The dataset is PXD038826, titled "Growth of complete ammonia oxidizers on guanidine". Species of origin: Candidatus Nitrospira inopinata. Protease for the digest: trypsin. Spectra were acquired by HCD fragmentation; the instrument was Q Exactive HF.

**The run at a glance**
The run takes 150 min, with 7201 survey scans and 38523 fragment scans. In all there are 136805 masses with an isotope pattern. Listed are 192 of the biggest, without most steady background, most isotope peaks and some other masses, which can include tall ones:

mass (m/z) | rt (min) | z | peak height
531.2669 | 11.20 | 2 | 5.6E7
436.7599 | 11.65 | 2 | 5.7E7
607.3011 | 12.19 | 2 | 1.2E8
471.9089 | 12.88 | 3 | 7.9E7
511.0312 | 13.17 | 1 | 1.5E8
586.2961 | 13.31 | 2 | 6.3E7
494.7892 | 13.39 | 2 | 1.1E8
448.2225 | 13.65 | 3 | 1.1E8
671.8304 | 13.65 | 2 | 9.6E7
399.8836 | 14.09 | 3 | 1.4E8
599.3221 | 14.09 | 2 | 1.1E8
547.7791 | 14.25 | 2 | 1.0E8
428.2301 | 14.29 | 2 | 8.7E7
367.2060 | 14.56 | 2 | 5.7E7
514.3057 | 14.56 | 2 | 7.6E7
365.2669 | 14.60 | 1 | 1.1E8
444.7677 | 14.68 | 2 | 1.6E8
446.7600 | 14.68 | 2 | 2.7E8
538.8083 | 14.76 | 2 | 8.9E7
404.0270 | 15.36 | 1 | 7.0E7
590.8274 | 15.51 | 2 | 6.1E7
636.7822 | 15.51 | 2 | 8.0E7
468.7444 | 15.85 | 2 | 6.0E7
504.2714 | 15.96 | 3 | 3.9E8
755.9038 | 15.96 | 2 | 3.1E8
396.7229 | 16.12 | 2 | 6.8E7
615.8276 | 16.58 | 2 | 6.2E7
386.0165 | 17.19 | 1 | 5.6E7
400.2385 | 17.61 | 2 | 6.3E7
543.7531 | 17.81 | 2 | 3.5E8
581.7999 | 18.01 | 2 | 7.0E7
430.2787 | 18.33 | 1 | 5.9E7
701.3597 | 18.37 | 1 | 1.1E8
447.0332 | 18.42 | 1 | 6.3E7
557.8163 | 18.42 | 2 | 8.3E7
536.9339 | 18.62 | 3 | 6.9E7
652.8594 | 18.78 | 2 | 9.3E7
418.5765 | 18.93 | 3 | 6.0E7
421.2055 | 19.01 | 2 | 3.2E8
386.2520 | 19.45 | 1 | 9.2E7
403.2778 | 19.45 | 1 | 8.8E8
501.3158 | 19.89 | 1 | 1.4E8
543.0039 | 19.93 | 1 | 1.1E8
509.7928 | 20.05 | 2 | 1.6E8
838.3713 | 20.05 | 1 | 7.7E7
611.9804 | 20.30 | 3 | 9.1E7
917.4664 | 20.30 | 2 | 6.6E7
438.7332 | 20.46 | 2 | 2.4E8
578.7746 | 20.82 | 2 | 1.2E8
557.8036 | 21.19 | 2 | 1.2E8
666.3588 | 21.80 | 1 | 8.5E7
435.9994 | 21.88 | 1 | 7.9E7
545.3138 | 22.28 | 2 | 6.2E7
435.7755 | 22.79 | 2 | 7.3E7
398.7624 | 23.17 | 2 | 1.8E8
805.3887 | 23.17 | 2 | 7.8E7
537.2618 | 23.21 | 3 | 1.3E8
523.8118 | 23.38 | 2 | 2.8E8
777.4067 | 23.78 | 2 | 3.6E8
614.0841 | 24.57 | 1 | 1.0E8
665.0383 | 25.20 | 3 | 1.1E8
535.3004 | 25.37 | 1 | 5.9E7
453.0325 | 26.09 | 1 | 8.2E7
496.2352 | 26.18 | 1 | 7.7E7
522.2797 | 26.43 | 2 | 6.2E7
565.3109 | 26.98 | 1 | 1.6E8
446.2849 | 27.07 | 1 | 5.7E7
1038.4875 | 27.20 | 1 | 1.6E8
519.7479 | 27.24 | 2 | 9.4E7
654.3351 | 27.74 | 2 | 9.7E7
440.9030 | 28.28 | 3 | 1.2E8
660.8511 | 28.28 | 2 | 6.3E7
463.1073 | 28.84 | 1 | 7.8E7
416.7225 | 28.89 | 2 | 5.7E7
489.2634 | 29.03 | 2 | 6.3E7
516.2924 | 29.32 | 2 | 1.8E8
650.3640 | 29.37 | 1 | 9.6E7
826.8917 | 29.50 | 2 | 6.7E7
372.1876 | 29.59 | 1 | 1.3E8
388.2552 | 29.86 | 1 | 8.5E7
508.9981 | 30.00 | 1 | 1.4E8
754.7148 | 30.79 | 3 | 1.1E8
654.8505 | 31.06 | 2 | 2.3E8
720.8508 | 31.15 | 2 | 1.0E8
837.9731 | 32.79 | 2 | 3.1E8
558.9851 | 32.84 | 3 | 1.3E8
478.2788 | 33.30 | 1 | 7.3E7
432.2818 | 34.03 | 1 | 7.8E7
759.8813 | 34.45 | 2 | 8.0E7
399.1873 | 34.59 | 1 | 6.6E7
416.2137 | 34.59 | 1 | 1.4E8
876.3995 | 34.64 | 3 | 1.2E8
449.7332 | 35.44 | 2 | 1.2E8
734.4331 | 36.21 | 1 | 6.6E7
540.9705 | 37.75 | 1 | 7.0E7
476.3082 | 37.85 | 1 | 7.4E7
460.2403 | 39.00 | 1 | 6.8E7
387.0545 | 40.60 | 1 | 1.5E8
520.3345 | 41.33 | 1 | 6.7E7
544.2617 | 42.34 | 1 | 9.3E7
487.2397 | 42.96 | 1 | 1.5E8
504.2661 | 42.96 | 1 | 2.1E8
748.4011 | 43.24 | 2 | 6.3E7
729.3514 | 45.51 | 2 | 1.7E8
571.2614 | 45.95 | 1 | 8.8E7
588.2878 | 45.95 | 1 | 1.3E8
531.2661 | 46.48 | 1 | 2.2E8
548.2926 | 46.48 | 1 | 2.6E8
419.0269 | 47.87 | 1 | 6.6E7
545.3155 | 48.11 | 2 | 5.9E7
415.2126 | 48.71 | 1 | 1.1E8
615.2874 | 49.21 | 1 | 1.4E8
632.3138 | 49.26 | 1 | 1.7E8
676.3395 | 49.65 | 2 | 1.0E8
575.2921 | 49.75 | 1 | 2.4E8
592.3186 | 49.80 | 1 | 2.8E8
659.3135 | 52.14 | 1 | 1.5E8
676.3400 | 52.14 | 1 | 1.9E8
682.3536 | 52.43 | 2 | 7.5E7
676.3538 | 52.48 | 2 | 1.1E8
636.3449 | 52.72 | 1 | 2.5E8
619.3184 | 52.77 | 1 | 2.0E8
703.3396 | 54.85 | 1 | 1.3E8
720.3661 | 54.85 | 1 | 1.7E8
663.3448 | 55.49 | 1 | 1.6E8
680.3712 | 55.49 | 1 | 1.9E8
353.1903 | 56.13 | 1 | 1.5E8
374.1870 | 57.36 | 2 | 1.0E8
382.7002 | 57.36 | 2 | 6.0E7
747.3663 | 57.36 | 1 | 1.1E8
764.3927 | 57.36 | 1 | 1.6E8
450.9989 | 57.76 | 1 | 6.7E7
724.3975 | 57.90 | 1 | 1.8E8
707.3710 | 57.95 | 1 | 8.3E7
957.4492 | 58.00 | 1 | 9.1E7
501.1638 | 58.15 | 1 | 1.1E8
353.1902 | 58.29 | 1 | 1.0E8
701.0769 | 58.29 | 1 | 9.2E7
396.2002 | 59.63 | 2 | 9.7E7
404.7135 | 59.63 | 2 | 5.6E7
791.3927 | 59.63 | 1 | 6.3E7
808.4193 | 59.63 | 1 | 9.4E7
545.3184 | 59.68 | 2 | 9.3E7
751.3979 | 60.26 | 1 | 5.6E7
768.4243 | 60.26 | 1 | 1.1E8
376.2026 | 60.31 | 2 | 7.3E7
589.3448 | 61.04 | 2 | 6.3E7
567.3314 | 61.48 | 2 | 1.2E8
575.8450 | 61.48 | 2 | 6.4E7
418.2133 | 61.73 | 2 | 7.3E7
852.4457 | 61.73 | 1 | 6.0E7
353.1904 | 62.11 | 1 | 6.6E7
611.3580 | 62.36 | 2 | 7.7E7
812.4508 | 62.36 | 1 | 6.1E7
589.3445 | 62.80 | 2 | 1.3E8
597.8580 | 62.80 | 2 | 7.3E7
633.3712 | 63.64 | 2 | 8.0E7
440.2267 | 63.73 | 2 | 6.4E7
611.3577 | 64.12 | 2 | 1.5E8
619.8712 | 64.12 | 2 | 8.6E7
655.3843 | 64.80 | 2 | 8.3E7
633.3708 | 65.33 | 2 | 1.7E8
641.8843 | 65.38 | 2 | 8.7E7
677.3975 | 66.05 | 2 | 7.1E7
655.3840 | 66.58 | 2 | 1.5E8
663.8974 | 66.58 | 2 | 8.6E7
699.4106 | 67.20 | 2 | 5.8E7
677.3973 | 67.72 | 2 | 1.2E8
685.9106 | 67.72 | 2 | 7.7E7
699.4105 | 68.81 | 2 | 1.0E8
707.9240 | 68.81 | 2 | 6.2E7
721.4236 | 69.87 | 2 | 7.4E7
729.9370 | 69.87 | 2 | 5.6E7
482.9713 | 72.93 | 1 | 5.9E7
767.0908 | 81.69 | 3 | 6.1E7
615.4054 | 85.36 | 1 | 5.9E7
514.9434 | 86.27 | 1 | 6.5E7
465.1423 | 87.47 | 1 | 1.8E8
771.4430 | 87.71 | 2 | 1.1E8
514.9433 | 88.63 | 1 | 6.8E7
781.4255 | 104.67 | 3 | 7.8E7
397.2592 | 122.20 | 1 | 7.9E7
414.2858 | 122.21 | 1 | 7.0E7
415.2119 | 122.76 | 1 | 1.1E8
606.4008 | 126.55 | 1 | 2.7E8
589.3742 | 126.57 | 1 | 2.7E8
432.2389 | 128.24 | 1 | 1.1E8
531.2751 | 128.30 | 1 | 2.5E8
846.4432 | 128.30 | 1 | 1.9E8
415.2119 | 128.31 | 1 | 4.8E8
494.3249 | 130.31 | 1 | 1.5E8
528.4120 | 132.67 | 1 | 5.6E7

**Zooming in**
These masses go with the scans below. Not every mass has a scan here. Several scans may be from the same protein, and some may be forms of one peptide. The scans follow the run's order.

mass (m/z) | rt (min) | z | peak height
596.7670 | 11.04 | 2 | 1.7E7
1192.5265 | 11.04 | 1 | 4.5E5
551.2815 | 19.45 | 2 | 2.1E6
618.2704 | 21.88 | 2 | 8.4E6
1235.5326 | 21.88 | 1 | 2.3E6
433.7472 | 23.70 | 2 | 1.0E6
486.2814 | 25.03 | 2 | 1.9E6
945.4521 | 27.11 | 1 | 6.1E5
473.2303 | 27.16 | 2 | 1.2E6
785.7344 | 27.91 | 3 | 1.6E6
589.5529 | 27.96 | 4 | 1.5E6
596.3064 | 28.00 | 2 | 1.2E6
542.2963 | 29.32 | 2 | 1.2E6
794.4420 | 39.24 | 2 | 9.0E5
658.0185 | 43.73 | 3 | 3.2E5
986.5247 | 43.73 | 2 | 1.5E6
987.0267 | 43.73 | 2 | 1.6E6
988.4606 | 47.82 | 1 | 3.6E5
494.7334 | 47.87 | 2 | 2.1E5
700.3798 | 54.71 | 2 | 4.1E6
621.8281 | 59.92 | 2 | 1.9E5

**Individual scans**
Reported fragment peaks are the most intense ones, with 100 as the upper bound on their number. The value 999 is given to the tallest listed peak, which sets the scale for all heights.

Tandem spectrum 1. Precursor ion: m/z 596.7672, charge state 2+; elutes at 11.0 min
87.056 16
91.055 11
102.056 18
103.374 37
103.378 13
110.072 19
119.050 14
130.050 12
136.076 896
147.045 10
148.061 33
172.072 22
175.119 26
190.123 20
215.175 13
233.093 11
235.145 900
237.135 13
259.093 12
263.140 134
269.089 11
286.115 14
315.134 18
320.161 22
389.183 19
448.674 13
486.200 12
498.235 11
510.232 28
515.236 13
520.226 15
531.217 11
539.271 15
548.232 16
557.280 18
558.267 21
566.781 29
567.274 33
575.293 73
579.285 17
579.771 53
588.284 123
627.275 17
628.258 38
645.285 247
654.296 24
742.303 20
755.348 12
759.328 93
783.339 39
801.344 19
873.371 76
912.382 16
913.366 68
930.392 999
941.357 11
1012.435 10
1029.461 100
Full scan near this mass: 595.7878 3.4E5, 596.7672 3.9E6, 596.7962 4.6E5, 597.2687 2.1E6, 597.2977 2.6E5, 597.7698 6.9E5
Shortlist: {"YVGNNPRDEE": "99%"}
Protein: Uncharacterized protein (NITINOP_1656, A0A0S4KQJ4, Candidatus Nitrospira)
Assigned peaks: {"imm. N": 87.056, "imm. E": 102.056, "y1-H2O": 130.050, "imm. Y": 136.076, "y1": 148.061, "int. GN": 172.072, "a2": 235.145, "y2-H2O": 259.093, "b2": 263.140, "int. GNN": 286.115, "b3": 320.161, "int. PRDE": 498.235, "y9++": 515.236, "b5-NH3": 531.217, "y4": 548.232, "y5-H2O": 627.275, "y5-NH3": 628.258, "y5": 645.285, "y6-NH3": 742.303, "y6": 759.328, "y7": 873.371, "y8-H2O": 912.382, "y8-NH3": 913.366, "y8": 930.392, "y9-NH3": 1012.435, "y9": 1029.461}

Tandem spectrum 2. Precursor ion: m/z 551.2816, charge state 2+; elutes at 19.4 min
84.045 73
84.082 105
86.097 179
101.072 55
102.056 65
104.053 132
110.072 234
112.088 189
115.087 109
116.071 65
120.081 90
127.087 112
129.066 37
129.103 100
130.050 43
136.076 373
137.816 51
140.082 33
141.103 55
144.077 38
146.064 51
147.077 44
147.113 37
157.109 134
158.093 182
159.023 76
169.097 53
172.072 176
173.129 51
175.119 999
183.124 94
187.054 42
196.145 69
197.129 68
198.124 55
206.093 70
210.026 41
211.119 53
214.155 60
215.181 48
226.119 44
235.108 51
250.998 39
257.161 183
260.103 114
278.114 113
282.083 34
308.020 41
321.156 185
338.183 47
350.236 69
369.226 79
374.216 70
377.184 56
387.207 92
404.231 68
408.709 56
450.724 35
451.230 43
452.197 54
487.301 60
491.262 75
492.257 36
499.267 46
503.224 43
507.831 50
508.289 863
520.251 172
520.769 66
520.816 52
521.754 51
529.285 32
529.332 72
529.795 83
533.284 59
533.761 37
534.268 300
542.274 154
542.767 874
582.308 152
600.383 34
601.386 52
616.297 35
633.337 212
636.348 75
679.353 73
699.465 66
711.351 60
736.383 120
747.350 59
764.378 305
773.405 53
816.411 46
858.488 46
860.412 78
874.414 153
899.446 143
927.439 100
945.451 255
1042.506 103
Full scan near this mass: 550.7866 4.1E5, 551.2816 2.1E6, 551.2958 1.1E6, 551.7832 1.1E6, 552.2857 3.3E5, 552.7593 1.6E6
Shortlist: {"RAYELMYR": "99%"}
Protein: Putative Peptidyl-prolyl cis-trans isomerase D (NITINOP_0092, A0A0S4KKW6, Candidatus Nitrospira)
Assigned peaks: {"imm. E-H2O": 84.045, "imm. L/I": 86.097, "imm. E": 102.056, "imm. M": 104.053, "imm. R-NH3": 112.088, "imm. Y": 136.076, "y1-H2O": 157.109, "y1-NH3": 158.093, "y1": 175.119, "b2-NH3": 211.119, "int. AY": 235.108, "y2-NH3": 321.156, "y2": 338.183, "y3-NH3": 452.197, "a4": 492.257, "b4-NH3": 503.224, "b4": 520.251, "p-H2O++": 542.274, "p-NH3++": 542.767, "y4": 582.308, "b5": 633.337, "y5": 711.351, "a6": 736.383, "b6-NH3": 747.350, "b6": 764.378, "y6": 874.414, "a7": 899.446, "b7": 927.439, "y7": 945.451}

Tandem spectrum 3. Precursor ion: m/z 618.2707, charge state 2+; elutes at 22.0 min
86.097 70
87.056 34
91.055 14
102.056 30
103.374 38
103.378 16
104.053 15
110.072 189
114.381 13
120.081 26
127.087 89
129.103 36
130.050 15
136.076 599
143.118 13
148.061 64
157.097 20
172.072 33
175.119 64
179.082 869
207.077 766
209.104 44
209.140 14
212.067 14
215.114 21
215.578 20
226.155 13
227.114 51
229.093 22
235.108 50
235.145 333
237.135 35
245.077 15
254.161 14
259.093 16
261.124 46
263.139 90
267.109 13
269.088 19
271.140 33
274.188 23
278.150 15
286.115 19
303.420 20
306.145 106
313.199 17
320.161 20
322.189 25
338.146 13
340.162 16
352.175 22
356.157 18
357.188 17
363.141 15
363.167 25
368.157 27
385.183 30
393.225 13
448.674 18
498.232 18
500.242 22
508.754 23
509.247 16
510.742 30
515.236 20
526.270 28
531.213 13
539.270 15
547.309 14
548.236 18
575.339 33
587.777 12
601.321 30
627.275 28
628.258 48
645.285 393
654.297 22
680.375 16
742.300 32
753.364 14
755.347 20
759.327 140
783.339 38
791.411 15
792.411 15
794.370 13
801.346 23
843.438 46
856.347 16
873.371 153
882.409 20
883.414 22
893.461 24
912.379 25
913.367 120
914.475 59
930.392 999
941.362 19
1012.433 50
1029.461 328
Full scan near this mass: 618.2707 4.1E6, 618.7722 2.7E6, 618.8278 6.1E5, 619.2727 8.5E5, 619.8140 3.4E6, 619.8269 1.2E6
Relative to scan 1, this peptide measures about 43.01 Da heavier. Recurring here: that scan's y1, y4, y5, y6, y7, y8, y9 and y9++. Shifted by that mass: that scan's b2 to 306.145, b3 to 363.167.
Shortlist: {"[+43.0058]-YVGNNPRDEE": "90%"}
Protein: Uncharacterized protein (NITINOP_1656, A0A0S4KQJ4, Candidatus Nitrospira)
Assigned peaks: {"imm. N": 87.056, "imm. E": 102.056, "int. VG-CO": 129.103, "y1-H2O": 130.050, "imm. Y": 136.076, "y1": 148.061, "int. VG": 157.097, "int. GN": 172.072, "a1": 179.082, "b1": 207.077, "int. NN": 229.093, "int. DE": 245.077, "int. PR": 254.161, "y2-H2O": 259.093, "int. VGN": 271.140, "a2": 278.150, "int. GNN": 286.115, "b2": 306.145, "b3": 363.167, "int. VGNN": 385.183, "int. PRDE": 498.232, "y9++": 515.236, "y4": 548.236, "y5-H2O": 627.275, "y5-NH3": 628.258, "y5": 645.285, "y6-NH3": 742.300, "y6": 759.327, "y7-NH3": 856.347, "y7": 873.371, "y8-H2O": 912.379, "y8-NH3": 913.367, "y8": 930.392, "y9-NH3": 1012.433, "y9": 1029.461}

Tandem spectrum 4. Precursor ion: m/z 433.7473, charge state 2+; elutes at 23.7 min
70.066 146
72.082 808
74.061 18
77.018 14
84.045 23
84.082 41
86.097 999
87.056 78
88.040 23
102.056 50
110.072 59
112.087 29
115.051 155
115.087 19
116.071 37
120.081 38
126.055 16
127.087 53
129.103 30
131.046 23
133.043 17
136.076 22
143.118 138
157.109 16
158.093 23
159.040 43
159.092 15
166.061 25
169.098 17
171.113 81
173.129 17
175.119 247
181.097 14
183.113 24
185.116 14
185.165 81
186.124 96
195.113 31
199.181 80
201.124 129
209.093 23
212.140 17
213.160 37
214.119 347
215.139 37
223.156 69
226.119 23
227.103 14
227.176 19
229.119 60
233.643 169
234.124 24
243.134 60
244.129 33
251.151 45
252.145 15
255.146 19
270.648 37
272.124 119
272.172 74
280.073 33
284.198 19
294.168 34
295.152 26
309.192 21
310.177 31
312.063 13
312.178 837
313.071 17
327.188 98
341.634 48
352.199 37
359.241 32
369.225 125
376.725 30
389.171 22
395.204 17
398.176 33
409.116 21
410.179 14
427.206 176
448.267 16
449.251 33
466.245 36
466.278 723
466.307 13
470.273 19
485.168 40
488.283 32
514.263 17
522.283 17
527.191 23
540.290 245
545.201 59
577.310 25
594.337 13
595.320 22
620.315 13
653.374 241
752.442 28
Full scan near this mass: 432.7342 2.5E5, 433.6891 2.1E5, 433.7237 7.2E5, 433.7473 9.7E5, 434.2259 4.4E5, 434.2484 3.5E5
Shortlist: {"[+43.0058]-AVLIDHR": "85%"}
Protein: Putative 2,5-diketo-D-gluconic acid reductase (NITINOP_2687, A0A0S4KYZ1, Candidatus Nitrospira)
Assigned peaks: {"imm. V": 72.082, "imm. L/I": 86.097, "a1": 87.056, "imm. D": 88.040, "imm. H": 110.072, "imm. R-NH3": 112.087, "b1": 115.051, "y1-H2O": 157.109, "y1-NH3": 158.093, "y1": 175.119, "int. VL-CO": 185.165, "a2": 186.124, "int. LI-CO": 199.181, "int. ID-CO": 201.124, "int. VL": 213.160, "b2": 214.119, "int. LI": 227.176, "int. ID": 229.119, "y4++": 270.648, "y2-H2O": 294.168, "y2-NH3": 295.152, "b3-H2O": 309.192, "y2": 312.178, "y5++": 327.188, "y6++": 376.725, "y3-NH3": 410.179, "y3": 427.206, "y4-H2O": 522.283, "y4": 540.290, "y5": 653.374, "y6": 752.442}

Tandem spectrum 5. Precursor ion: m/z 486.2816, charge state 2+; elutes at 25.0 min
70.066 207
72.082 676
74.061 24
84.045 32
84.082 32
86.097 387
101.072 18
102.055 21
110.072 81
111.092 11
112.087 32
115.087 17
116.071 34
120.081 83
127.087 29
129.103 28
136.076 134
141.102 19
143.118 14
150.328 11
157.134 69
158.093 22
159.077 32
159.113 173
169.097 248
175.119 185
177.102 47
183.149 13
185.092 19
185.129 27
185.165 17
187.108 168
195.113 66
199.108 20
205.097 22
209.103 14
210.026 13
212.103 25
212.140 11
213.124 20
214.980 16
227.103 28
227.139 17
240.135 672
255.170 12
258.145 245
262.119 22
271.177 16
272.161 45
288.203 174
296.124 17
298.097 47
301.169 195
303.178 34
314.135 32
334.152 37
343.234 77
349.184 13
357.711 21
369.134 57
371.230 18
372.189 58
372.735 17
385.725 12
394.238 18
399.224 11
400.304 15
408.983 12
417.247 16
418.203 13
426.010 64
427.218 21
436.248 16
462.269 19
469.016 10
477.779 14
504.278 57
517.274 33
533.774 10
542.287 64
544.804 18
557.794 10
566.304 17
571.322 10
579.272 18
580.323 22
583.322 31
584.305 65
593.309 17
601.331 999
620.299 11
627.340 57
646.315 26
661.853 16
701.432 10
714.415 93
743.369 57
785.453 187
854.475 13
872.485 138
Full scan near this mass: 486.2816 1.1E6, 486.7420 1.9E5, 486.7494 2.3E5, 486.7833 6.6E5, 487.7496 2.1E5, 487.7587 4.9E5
Shortlist: {"VSALPSELR": "99%"}
Protein: KOW domain-containing protein (NITINOP_2847, A0A0S4KZD6, Candidatus Nitrospira)
Assigned peaks: {"imm. P": 70.066, "imm. V": 72.082, "imm. E-H2O": 84.045, "imm. L/I": 86.097, "imm. E": 102.055, "imm. R-NH3": 112.087, "int. AL-CO": 157.134, "y1-NH3": 158.093, "int. SA": 159.077, "a2": 159.113, "b2-H2O": 169.097, "y1": 175.119, "int. PS": 185.092, "int. AL": 185.129, "b2": 187.108, "b3-H2O": 240.135, "b3": 258.145, "y2-NH3": 271.177, "int. SAL": 272.161, "y2": 288.203, "int. PSE-H2O": 296.124, "y5++": 301.169, "int. PSE": 314.135, "a4": 343.234, "y6++": 357.711, "b4": 371.230, "y3": 417.247, "int. LPSE": 427.218, "y4": 504.278, "y5-H2O": 583.322, "y5-NH3": 584.305, "y5": 601.331, "y6": 714.415, "y7": 785.453, "y8-H2O": 854.475, "y8": 872.485}

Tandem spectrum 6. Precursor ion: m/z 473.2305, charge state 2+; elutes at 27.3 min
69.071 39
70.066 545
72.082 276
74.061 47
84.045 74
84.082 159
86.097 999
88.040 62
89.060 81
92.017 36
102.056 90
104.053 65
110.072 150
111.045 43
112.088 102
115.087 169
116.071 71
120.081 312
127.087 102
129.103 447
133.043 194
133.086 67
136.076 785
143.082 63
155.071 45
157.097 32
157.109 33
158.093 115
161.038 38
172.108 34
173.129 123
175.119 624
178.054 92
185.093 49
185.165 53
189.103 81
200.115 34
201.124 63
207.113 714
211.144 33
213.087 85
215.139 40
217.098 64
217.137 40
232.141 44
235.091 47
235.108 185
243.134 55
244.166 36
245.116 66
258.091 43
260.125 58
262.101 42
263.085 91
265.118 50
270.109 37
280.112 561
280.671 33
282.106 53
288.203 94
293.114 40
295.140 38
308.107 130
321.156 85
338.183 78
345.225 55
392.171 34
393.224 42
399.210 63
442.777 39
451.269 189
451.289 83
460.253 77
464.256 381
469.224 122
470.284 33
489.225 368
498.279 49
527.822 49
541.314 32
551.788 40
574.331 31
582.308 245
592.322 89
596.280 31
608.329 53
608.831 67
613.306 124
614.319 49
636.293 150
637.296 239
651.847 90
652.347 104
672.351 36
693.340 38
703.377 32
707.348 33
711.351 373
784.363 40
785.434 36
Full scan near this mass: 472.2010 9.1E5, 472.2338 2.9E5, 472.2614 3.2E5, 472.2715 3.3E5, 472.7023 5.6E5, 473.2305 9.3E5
Compared with scan 2, the neutral mass is about 156.10 Da lighter. The peaks in common include that scan's y1, y2, y4 and y5.
Shortlist: {"AYELMYR": "99%"}
Protein: Putative Peptidyl-prolyl cis-trans isomerase D (NITINOP_0092, A0A0S4KKW6, Candidatus Nitrospira)
Assigned peaks: {"imm. E-H2O": 84.045, "imm. L/I": 86.097, "imm. E": 102.056, "imm. M": 104.053, "imm. R-NH3": 112.088, "imm. Y": 136.076, "y1-H2O": 157.109, "y1-NH3": 158.093, "y1": 175.119, "a2": 207.113, "b2-H2O": 217.098, "b2": 235.108, "y2-NH3": 321.156, "y2": 338.183, "y3": 469.224, "y4": 582.308, "y5-H2O": 693.340, "y5": 711.351}

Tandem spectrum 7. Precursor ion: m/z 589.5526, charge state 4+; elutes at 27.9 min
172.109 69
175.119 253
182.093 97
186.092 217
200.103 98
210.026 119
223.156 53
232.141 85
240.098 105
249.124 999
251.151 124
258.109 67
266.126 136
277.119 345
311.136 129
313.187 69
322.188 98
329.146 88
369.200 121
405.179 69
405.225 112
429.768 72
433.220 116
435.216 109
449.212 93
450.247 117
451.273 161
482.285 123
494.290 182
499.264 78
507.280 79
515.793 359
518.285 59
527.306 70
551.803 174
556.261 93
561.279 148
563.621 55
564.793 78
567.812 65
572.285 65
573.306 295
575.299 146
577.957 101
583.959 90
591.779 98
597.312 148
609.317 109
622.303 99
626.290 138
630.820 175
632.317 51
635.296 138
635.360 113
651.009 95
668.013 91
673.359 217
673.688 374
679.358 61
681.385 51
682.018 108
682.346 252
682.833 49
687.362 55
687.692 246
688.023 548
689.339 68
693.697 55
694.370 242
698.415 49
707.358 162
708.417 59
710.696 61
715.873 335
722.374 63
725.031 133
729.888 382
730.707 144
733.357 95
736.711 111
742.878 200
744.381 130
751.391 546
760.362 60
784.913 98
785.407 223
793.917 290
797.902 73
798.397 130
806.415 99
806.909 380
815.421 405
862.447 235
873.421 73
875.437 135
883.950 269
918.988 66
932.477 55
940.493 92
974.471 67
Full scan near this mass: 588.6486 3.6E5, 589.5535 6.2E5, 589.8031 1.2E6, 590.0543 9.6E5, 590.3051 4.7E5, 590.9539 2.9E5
Shortlist: {"FEQALHQAGLDDESVK[+43.0058]NRVR": "85%"}
Protein: Uncharacterized protein (NITINOP_1656, A0A0S4KQJ4, Candidatus Nitrospira)
Assigned peaks: {"y1": 175.119, "a2": 249.124, "b2": 277.119, "int. EQA-H2O": 311.136, "int. QAL": 313.187, "int. ALH": 322.188, "int. EQA": 329.146, "b3": 405.179, "int. QALH": 450.247, "y7++": 451.273, "y8-NH3++": 507.280, "y8++": 515.793, "y4-NH3": 527.306, "y9-NH3++": 564.793, "y9++": 573.306, "y10-NH3++": 622.303, "y10++": 630.820, "y17+++": 651.009, "y11++": 687.362, "y18+++": 693.697, "y12-NH3++": 707.358, "y12++": 715.873, "y19+++": 736.711, "y13-NH3++": 742.878, "y13++": 751.391, "y14-H2O++": 806.415, "y14-NH3++": 806.909, "y14++": 815.421, "y15-NH3++": 875.437, "y15++": 883.950, "y16++": 940.493}

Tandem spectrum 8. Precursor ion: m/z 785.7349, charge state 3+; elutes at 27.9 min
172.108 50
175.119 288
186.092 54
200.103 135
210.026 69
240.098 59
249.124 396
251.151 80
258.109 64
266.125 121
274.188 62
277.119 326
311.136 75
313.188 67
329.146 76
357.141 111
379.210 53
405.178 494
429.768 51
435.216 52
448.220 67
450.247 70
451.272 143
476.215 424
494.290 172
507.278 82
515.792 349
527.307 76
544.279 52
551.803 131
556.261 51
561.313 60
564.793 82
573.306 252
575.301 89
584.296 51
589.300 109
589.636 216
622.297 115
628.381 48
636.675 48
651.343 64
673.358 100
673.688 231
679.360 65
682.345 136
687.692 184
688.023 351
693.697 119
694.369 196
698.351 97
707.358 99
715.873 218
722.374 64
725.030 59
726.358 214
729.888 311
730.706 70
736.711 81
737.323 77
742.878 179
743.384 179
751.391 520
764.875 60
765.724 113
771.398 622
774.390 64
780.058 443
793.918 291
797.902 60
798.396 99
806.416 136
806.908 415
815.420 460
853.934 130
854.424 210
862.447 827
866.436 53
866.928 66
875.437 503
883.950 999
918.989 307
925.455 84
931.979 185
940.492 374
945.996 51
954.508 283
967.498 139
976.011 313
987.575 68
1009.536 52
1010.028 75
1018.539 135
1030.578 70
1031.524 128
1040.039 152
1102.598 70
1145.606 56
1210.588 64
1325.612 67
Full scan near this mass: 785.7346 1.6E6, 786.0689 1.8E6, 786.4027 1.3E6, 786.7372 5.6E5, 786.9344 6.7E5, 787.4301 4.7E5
Same neutral mass as scan 7, at another charge and at about the same time. Shared peaks include that scan's y9++, y12++, y13++, y14++, y15++, y16++, y18+++ and y19+++.
Shortlist: {"FEQALHQAGLDDESVK[+43.0058]NRVR": "90%"}
Protein: Uncharacterized protein (NITINOP_1656, A0A0S4KQJ4, Candidatus Nitrospira)
Assigned peaks: {"int. QA-CO": 172.108, "y1": 175.119, "int. QA": 200.103, "int. EQ-H2O": 240.098, "a2": 249.124, "int. LH": 251.151, "int. EQ": 258.109, "int. HQ": 266.125, "y2": 274.188, "b2": 277.119, "int. EQA-H2O": 311.136, "int. QAL": 313.188, "int. EQA": 329.146, "int. LHQ": 379.210, "b3": 405.178, "a4": 448.220, "int. QALH": 450.247, "y7++": 451.272, "b4": 476.215, "y8-NH3++": 507.278, "y8++": 515.792, "y4-NH3": 527.307, "y9-NH3++": 564.793, "y9++": 573.306, "b5": 589.300, "y18+++": 693.697, "y12-NH3++": 707.358, "y12++": 715.873, "b6": 726.358, "y19+++": 736.711, "y13-NH3++": 742.878, "y13-NH3++ isotope": 743.384, "y13++": 751.391, "p-NH3+++": 780.058, "y14-H2O++": 806.416, "y14-NH3++": 806.908, "y14++": 815.420, "b7": 854.424, "y15-NH3++": 875.437, "y15++": 883.950, "b8": 925.455, "y16-NH3++": 931.979, "y16++": 940.492, "y17-NH3++": 967.498, "y17++": 976.011, "y8": 1030.578, "y18-NH3++": 1031.524, "y18++": 1040.039, "y9": 1145.606, "b11": 1210.588, "b12": 1325.612}

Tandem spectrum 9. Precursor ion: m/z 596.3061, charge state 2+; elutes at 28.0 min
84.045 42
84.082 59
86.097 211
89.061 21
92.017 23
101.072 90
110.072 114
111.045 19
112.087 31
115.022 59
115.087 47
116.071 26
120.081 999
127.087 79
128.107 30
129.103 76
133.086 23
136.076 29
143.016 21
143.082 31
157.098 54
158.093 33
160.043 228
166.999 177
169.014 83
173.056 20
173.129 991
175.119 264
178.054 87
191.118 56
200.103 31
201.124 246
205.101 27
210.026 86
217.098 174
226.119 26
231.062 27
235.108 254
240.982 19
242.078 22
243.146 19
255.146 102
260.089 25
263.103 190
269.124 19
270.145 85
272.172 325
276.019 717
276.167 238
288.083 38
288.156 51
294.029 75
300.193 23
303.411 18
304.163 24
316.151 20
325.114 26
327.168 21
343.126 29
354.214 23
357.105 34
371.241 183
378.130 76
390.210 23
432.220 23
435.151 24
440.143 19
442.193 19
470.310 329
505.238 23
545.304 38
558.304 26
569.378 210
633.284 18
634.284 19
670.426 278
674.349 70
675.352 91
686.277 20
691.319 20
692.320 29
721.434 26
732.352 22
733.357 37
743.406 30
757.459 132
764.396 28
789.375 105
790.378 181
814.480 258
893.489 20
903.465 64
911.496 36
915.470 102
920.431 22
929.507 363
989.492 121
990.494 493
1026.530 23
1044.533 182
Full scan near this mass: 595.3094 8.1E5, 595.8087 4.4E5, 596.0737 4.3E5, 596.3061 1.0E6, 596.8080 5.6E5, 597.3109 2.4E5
Shortlist: {"FDDGSTVVVPR": "99%"}
Protein: KOW domain-containing protein (NITINOP_2847, A0A0S4KZD6, Candidatus Nitrospira)
Assigned peaks: {"imm. R-NH3": 112.087, "imm. F": 120.081, "y1-NH3": 158.093, "y1": 175.119, "a2": 235.108, "int. DGS-H2O": 242.078, "y2-NH3": 255.146, "int. DGS": 260.089, "b2": 263.103, "int. STV-H2O": 270.145, "y2": 272.172, "int. DDG": 288.083, "int. STV": 288.156, "int. TVV": 300.193, "y3-NH3": 354.214, "y3": 371.241, "b3": 378.130, "b4": 435.151, "y4": 470.310, "y5": 569.378, "y6": 670.426, "y7": 757.459, "y8": 814.480, "y9-H2O": 911.496, "b9": 920.431, "y9": 929.507, "y10-H2O": 1026.530, "y10": 1044.533}

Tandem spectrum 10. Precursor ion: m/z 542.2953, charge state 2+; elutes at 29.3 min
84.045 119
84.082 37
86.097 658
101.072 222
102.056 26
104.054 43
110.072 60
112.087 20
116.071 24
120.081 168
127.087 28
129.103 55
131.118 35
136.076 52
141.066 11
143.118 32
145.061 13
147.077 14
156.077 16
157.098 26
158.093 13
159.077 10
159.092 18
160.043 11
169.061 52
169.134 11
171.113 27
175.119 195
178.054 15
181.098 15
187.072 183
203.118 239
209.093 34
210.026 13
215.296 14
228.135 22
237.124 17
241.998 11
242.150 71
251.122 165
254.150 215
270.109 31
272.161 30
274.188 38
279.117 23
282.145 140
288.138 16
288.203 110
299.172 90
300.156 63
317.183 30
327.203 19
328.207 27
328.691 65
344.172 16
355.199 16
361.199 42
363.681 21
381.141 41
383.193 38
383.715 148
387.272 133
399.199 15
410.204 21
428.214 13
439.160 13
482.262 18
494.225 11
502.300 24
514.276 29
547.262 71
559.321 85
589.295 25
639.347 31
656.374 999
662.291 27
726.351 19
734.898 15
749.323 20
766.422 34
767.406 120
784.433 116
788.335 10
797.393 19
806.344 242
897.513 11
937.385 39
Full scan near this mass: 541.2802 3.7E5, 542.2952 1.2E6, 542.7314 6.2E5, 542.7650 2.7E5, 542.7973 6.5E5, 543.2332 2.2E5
Shortlist: {"EGIQPGDLVR": "99%"}
Protein: KOW domain-containing protein (NITINOP_2847, A0A0S4KZD6, Candidatus Nitrospira)
Assigned peaks: {"imm. E-H2O": 84.045, "imm. L/I": 86.097, "imm. Q": 101.072, "a1": 102.056, "imm. R-NH3": 112.087, "int. GI-CO": 143.118, "y1-NH3": 158.093, "a2": 159.077, "b2-H2O": 169.061, "int. GI": 171.113, "y1": 175.119, "b2": 187.072, "int. IQ": 242.150, "int. PGD": 270.109, "a3": 272.161, "y2": 274.188, "b3-H2O": 282.145, "int. GIQ": 299.172, "b3": 300.156, "y6++": 328.691, "int. PGDL": 383.193, "y7-H2O++": 383.715, "y3": 387.272, "b4-H2O": 410.204, "b4": 428.214, "int. PGDLV": 482.262, "y4": 502.300, "y5": 559.321, "y6-NH3": 639.347, "y6": 656.374, "y7-H2O": 766.422, "y7-NH3": 767.406, "y7": 784.433, "y8": 897.513}
Further peaks fit a co-eluting peptide: FMGSDGEWR (2+, m/z 542.73): b2 279.117, y2 361.199, y4 547.262, y5 662.291, y6 749.323, y7 806.344, y8 937.385

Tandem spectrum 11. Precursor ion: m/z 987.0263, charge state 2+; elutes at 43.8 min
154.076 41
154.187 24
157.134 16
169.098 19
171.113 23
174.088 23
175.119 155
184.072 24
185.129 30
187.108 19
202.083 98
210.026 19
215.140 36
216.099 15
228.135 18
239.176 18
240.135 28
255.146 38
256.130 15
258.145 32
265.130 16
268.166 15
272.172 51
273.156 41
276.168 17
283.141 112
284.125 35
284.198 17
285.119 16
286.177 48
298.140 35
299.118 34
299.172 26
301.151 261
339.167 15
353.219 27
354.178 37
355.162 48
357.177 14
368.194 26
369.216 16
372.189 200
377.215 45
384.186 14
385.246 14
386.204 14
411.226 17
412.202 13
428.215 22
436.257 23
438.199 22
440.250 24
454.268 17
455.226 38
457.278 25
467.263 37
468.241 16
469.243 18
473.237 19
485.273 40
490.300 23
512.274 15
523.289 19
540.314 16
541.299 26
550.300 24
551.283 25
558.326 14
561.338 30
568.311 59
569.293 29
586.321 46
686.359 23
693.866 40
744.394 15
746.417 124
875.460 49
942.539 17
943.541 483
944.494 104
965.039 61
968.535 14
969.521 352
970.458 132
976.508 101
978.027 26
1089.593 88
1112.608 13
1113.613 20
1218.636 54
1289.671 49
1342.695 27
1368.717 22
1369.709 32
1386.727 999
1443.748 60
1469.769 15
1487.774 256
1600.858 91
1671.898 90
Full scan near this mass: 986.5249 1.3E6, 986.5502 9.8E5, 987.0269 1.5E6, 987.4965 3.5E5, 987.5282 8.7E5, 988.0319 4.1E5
Shortlist: {"NSVALTPAELTEGQALTTR with an M+1 precursor": "99%"}
Protein: Putative Peptidyl-prolyl cis-trans isomerase D (NITINOP_0092, A0A0S4KKW6, Candidatus Nitrospira)
Assigned peaks: {"int. AL-CO": 157.134, "int. PA": 169.098, "int. VA": 171.113, "a2": 174.088, "y1": 175.119, "b2-H2O": 184.072, "int. AL": 185.129, "int. SV": 187.108, "b2": 202.083, "int. LT": 215.140, "int. SVA-H2O": 240.135, "int. SVA": 258.145, "int. ALT-H2O": 268.166, "a3": 273.156, "y2": 276.168, "b3-H2O": 283.141, "b3-NH3": 284.125, "int. VAL": 284.198, "int. ALT": 286.177, "int. PAE": 298.140, "b3": 301.151, "b4-H2O": 354.178, "b4-NH3": 355.162, "b4": 372.189, "y3": 377.215, "int. VALT": 385.246, "int. PAEL": 411.226, "a5": 457.278, "b5-H2O": 467.263, "b5-NH3": 468.241, "b5": 485.273, "y4": 490.300, "int. PAELT": 512.274, "a6": 558.326, "y5": 561.338, "b6-H2O": 568.311, "b6-NH3": 569.293, "b6": 586.321, "y13++": 693.866, "y14++": 744.394, "y7": 746.417, "y8": 875.460, "y9": 976.508, "y10": 1089.593, "y11": 1218.636, "y12": 1289.671, "y13-H2O": 1368.717, "y13-NH3": 1369.709, "y13": 1386.727, "y14-H2O": 1469.769, "y14": 1487.774, "y15": 1600.858, "y16": 1671.898}

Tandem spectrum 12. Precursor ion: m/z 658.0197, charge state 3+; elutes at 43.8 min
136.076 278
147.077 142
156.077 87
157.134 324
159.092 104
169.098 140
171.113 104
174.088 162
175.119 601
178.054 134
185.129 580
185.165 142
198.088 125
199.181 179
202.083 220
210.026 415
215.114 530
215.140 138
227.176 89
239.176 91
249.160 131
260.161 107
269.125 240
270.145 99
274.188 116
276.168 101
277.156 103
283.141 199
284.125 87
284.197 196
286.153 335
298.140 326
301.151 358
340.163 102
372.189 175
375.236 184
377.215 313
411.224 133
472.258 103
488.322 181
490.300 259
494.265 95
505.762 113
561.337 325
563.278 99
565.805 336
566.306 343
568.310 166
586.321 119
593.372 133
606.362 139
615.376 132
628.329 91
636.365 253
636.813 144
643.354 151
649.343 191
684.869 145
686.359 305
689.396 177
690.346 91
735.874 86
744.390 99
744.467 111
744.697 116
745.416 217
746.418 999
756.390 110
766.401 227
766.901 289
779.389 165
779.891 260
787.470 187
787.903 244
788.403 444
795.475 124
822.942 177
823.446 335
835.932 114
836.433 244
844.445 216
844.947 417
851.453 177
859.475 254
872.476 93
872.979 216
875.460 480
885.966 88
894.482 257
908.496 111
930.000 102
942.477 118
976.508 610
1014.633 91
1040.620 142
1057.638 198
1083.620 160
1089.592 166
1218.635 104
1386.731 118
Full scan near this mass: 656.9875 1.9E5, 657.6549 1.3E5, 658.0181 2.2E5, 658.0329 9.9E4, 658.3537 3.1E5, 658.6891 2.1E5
Shortlist: {"NSVALTPAELTEGQALTTR": "99%"}
Protein: Putative Peptidyl-prolyl cis-trans isomerase D (NITINOP_0092, A0A0S4KKW6, Candidatus Nitrospira)
Assigned peaks: {"a2": 174.088, "y1": 175.119, "b2": 202.083, "int. TPA": 270.145, "y2": 276.168, "b3-H2O": 283.141, "b3-NH3": 284.125, "int. VAL": 284.197, "int. PAE": 298.140, "b3": 301.151, "b4": 372.189, "y3": 377.215, "int. PAEL": 411.224, "y4": 490.300, "y5": 561.337, "b6-H2O": 568.310, "b6": 586.321, "y6": 689.396, "y14-NH3++": 735.874, "y14++": 744.390, "y7": 746.418, "y8": 875.460, "y9": 976.508, "y10": 1089.592, "y11": 1218.635, "y13": 1386.731}

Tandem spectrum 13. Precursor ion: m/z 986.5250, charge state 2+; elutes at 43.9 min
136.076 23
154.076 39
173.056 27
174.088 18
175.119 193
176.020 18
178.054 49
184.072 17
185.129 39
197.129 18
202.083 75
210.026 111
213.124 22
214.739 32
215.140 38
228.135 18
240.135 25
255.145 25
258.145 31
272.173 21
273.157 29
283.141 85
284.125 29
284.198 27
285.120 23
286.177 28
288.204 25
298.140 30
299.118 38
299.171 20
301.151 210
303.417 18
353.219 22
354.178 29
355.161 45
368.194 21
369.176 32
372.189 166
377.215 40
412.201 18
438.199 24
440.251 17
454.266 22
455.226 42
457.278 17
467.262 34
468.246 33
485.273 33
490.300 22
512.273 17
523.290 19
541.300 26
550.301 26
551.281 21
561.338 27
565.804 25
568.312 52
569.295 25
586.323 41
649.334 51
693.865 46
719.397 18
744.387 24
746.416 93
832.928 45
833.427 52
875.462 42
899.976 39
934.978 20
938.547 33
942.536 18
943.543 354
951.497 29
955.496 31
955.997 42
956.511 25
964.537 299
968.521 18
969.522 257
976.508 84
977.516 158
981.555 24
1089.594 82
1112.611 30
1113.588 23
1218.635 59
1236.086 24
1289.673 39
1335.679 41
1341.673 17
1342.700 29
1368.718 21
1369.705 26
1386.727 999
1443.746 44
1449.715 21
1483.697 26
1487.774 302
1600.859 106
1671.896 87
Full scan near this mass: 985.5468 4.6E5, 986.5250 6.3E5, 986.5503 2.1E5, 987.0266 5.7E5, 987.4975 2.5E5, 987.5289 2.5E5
The same neutral mass as scan 12, at another charge and at about the same time. The peaks in common include scan 12's y5, y7, y8, y9, y10, y11, y13 and y14++.
Shortlist: {"NSVALTPAELTEGQALTTR": "99%"}
Protein: Putative Peptidyl-prolyl cis-trans isomerase D (NITINOP_0092, A0A0S4KKW6, Candidatus Nitrospira)
Assigned peaks: {"a2": 174.088, "y1": 175.119, "b2-H2O": 184.072, "int. AL": 185.129, "int. LT-H2O": 197.129, "b2": 202.083, "int. LT": 215.140, "int. SVA-H2O": 240.135, "int. SVA": 258.145, "a3": 273.157, "b3-H2O": 283.141, "b3-NH3": 284.125, "int. VAL": 284.198, "int. ALT": 286.177, "int. PAE": 298.140, "b3": 301.151, "b4-H2O": 354.178, "b4-NH3": 355.161, "b4": 372.189, "y3": 377.215, "a5": 457.278, "b5-H2O": 467.262, "b5-NH3": 468.246, "b5": 485.273, "y4": 490.300, "int. PAELT": 512.273, "y5": 561.338, "b6-H2O": 568.312, "b6-NH3": 569.295, "b6": 586.323, "y13++": 693.865, "y14++": 744.387, "y7": 746.416, "y8": 875.462, "y9": 976.508, "p-H2O++": 977.516, "y10": 1089.594, "y11": 1218.635, "y12": 1289.673, "y13-H2O": 1368.718, "y13-NH3": 1369.705, "y13": 1386.727, "y14": 1487.774, "y15": 1600.859, "y16": 1671.896}

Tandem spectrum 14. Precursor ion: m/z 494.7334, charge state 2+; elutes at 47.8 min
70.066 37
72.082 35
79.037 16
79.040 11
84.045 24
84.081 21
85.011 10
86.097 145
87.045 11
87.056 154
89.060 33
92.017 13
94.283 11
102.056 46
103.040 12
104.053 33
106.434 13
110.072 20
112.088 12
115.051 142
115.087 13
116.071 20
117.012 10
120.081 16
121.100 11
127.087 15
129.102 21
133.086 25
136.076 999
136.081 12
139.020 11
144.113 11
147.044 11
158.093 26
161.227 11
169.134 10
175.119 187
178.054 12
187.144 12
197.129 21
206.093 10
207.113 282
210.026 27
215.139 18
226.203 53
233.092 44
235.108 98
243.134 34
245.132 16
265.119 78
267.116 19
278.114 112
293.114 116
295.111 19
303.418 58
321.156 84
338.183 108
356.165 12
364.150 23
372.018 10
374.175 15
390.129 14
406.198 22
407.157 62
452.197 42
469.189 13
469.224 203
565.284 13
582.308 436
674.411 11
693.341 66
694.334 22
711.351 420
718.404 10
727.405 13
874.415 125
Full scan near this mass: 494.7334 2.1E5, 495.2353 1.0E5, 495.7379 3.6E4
Relative to scan 6, this peptide measures about 43.01 Da heavier. Recurring here: scan 6's y1, y2, y3, y4 and y5. Shifted by that mass: that scan's b2 to 278.114.
Shortlist: {"[+43.0058]-AYELMYR": "90%"}
Protein: Putative Peptidyl-prolyl cis-trans isomerase D (NITINOP_0092, A0A0S4KKW6, Candidatus Nitrospira)
Assigned peaks: {"imm. E-H2O": 84.045, "imm. L/I": 86.097, "a1": 87.056, "imm. E": 102.056, "imm. M": 104.053, "imm. R-NH3": 112.088, "b1": 115.051, "imm. Y": 136.076, "y1-NH3": 158.093, "y1": 175.119, "int. EL-CO": 215.139, "int. EL": 243.134, "int. LM": 245.132, "int. YE-CO": 265.119, "int. MY-CO": 267.116, "b2": 278.114, "int. YE": 293.114, "int. MY": 295.111, "y2-NH3": 321.156, "y2": 338.183, "int. ELM-H2O": 356.165, "int. ELM": 374.175, "int. YEL": 406.198, "b3": 407.157, "y3-NH3": 452.197, "y3": 469.224, "y4-NH3": 565.284, "y4": 582.308, "y5-H2O": 693.341, "y5": 711.351, "y6": 874.415}

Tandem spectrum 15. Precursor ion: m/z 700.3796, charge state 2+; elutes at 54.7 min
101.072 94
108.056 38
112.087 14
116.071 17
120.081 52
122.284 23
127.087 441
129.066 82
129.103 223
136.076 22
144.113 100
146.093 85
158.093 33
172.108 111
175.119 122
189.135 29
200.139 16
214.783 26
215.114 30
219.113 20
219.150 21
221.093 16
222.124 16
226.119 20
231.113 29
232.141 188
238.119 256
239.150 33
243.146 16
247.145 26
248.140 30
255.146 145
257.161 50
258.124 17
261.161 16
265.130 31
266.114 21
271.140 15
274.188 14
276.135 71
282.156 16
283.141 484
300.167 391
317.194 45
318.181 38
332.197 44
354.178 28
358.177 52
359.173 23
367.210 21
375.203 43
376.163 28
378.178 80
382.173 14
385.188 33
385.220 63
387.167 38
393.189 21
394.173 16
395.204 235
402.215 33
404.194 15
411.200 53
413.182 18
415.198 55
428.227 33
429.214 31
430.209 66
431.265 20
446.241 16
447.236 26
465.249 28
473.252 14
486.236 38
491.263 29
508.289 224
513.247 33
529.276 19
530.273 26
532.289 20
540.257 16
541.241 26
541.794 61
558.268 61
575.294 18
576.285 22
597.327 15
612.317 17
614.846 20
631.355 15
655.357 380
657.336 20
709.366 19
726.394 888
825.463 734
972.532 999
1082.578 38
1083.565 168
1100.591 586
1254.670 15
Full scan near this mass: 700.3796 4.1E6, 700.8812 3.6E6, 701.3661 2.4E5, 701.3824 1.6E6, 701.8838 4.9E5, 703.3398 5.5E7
Shortlist: {"GAK[+43.0058]QFVAFLYGR": "85%"}
Protein: Uncharacterized protein (NITINOP_1656, A0A0S4KQJ4, Candidatus Nitrospira)
Assigned peaks: {"a2": 101.072, "imm. R-NH3": 112.087, "imm. F": 120.081, "b2": 129.066, "imm. Y": 136.076, "y1-NH3": 158.093, "y1": 175.119, "y2-NH3": 215.114, "int. AF": 219.113, "int. FV-CO": 219.150, "int. YG": 221.093, "y2": 232.141, "int. AK[+43.0058]": 243.146, "int. FV": 247.145, "int. QF-CO": 248.140, "int. FL": 261.161, "int. QF": 276.135, "b3-H2O": 282.156, "b3-NH3": 283.141, "b3": 300.167, "int. FVA": 318.181, "int. AFL": 332.197, "int. QFV": 375.203, "y3-NH3": 378.178, "y3": 395.204, "b4-NH3": 411.200, "b4": 428.227, "int. VAFL": 431.265, "int. QFVA": 446.241, "int. K[+43.0058]QF": 447.236, "int. FVAF": 465.249, "y4-NH3": 491.263, "y4": 508.289, "b5-NH3": 558.268, "b5": 575.294, "y5": 655.357, "b6-NH3": 657.336, "y6-NH3": 709.366, "y6": 726.394, "y7": 825.463, "y8": 972.532, "y9-NH3": 1083.565, "y9": 1100.591, "y10-NH3": 1254.670}

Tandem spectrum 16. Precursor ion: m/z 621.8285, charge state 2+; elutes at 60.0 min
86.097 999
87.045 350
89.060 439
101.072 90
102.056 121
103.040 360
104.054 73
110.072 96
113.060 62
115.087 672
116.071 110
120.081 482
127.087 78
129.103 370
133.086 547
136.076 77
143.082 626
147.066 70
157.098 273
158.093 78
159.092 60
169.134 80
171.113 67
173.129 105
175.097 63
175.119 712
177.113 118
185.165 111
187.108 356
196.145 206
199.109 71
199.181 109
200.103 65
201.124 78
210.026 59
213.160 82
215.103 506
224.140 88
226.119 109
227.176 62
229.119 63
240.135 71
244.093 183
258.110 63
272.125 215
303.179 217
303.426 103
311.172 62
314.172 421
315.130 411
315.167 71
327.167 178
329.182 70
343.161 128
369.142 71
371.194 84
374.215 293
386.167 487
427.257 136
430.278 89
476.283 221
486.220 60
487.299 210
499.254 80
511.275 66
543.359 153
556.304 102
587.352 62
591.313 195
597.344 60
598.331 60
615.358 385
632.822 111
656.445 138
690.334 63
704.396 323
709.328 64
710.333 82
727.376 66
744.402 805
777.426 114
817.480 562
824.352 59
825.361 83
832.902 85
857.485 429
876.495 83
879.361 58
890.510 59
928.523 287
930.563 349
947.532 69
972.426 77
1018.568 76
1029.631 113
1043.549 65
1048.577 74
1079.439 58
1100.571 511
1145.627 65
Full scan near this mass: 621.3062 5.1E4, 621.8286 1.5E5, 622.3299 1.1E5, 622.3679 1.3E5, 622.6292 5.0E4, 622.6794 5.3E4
Shortlist: {"[+43.0058]-VGDALEQLAQR": "90%"}
Protein: Putative 2,5-diketo-D-gluconic acid reductase (NITINOP_2687, A0A0S4KYZ1, Candidatus Nitrospira)
Assigned peaks: {"imm. L/I": 86.097, "imm. Q": 101.072, "imm. E": 102.056, "a1": 115.087, "b1": 143.082, "y1-NH3": 158.093, "y1": 175.119, "b2": 200.103, "int. GDA": 244.093, "y2": 303.179, "int. ALE": 314.172, "b3": 315.130, "int. LEQ": 371.194, "y3": 374.215, "b4": 386.167, "y4": 487.299, "b5": 499.254, "y5-NH3": 598.331, "y5": 615.358, "y6-NH3": 727.376, "y6": 744.402, "y7": 857.485, "y8": 928.523, "y9": 1043.549, "y10": 1100.571}

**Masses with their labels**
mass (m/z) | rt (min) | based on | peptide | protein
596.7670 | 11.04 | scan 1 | YVGNNPRDEE | Uncharacterized protein (A0A0S4KQJ4)
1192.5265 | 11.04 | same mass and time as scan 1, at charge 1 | YVGNNPRDEE | Uncharacterized protein (A0A0S4KQJ4)
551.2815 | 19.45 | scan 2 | RAYELMYR | Putative Peptidyl-prolyl cis-trans isomerase D (A0A0S4KKW6)
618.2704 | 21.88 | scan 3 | [+43.0058]-YVGNNPRDEE | Uncharacterized protein (A0A0S4KQJ4)
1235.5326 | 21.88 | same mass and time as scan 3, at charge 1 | [+43.0058]-YVGNNPRDEE | Uncharacterized protein (A0A0S4KQJ4)
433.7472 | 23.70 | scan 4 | [+43.0058]-AVLIDHR | Putative 2,5-diketo-D-gluconic acid reductase (A0A0S4KYZ1)
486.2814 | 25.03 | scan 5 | VSALPSELR | KOW domain-containing protein (A0A0S4KZD6)
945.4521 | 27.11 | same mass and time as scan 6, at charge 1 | AYELMYR | Putative Peptidyl-prolyl cis-trans isomerase D (A0A0S4KKW6)
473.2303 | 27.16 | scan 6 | AYELMYR | Putative Peptidyl-prolyl cis-trans isomerase D (A0A0S4KKW6)
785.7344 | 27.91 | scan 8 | FEQALHQAGLDDESVK[+43.0058]NRVR | Uncharacterized protein (A0A0S4KQJ4)
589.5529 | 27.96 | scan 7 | FEQALHQAGLDDESVK[+43.0058]NRVR | Uncharacterized protein (A0A0S4KQJ4)
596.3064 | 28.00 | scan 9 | FDDGSTVVVPR | KOW domain-containing protein (A0A0S4KZD6)
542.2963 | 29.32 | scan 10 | EGIQPGDLVR | KOW domain-containing protein (A0A0S4KZD6)
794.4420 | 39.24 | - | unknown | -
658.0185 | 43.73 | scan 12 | NSVALTPAELTEGQALTTR | Putative Peptidyl-prolyl cis-trans isomerase D (A0A0S4KKW6)
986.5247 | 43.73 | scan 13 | NSVALTPAELTEGQALTTR | Putative Peptidyl-prolyl cis-trans isomerase D (A0A0S4KKW6)
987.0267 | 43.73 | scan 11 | NSVALTPAELTEGQALTTR with an M+1 precursor | Putative Peptidyl-prolyl cis-trans isomerase D (A0A0S4KKW6)
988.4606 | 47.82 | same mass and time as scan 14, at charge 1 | [+43.0058]-AYELMYR | Putative Peptidyl-prolyl cis-trans isomerase D (A0A0S4KKW6)
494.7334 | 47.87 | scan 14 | [+43.0058]-AYELMYR | Putative Peptidyl-prolyl cis-trans isomerase D (A0A0S4KKW6)
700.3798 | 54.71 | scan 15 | GAK[+43.0058]QFVAFLYGR | Uncharacterized protein (A0A0S4KQJ4)
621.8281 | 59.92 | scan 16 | [+43.0058]-VGDALEQLAQR | Putative 2,5-diketo-D-gluconic acid reductase (A0A0S4KYZ1)

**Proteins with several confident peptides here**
- Scans 1, 3, 7, 8 and 15: 3 peptides of Uncharacterized protein (NITINOP_1656, A0A0S4KQJ4, Candidatus Nitrospira). These scans cover residues 20-61 of its 61 residues.
- Scans 2, 6, 11, 12, 13 and 14: 3 peptides of Putative Peptidyl-prolyl cis-trans isomerase D (NITINOP_0092, A0A0S4KKW6, Candidatus Nitrospira). These scans cover residues 59-66 and 165-183 of its 232 residues.
- Scans 4 and 16: 2 peptides of Putative 2,5-diketo-D-gluconic acid reductase (NITINOP_2687, A0A0S4KYZ1, Candidatus Nitrospira). These scans cover residues 54-64 and 212-218 of its 280 residues.
- Scans 5, 9 and 10: 3 peptides of KOW domain-containing protein (NITINOP_2847, A0A0S4KZD6, Candidatus Nitrospira). These scans cover residues 312-321, 334-342 and 357-367 of its 376 residues.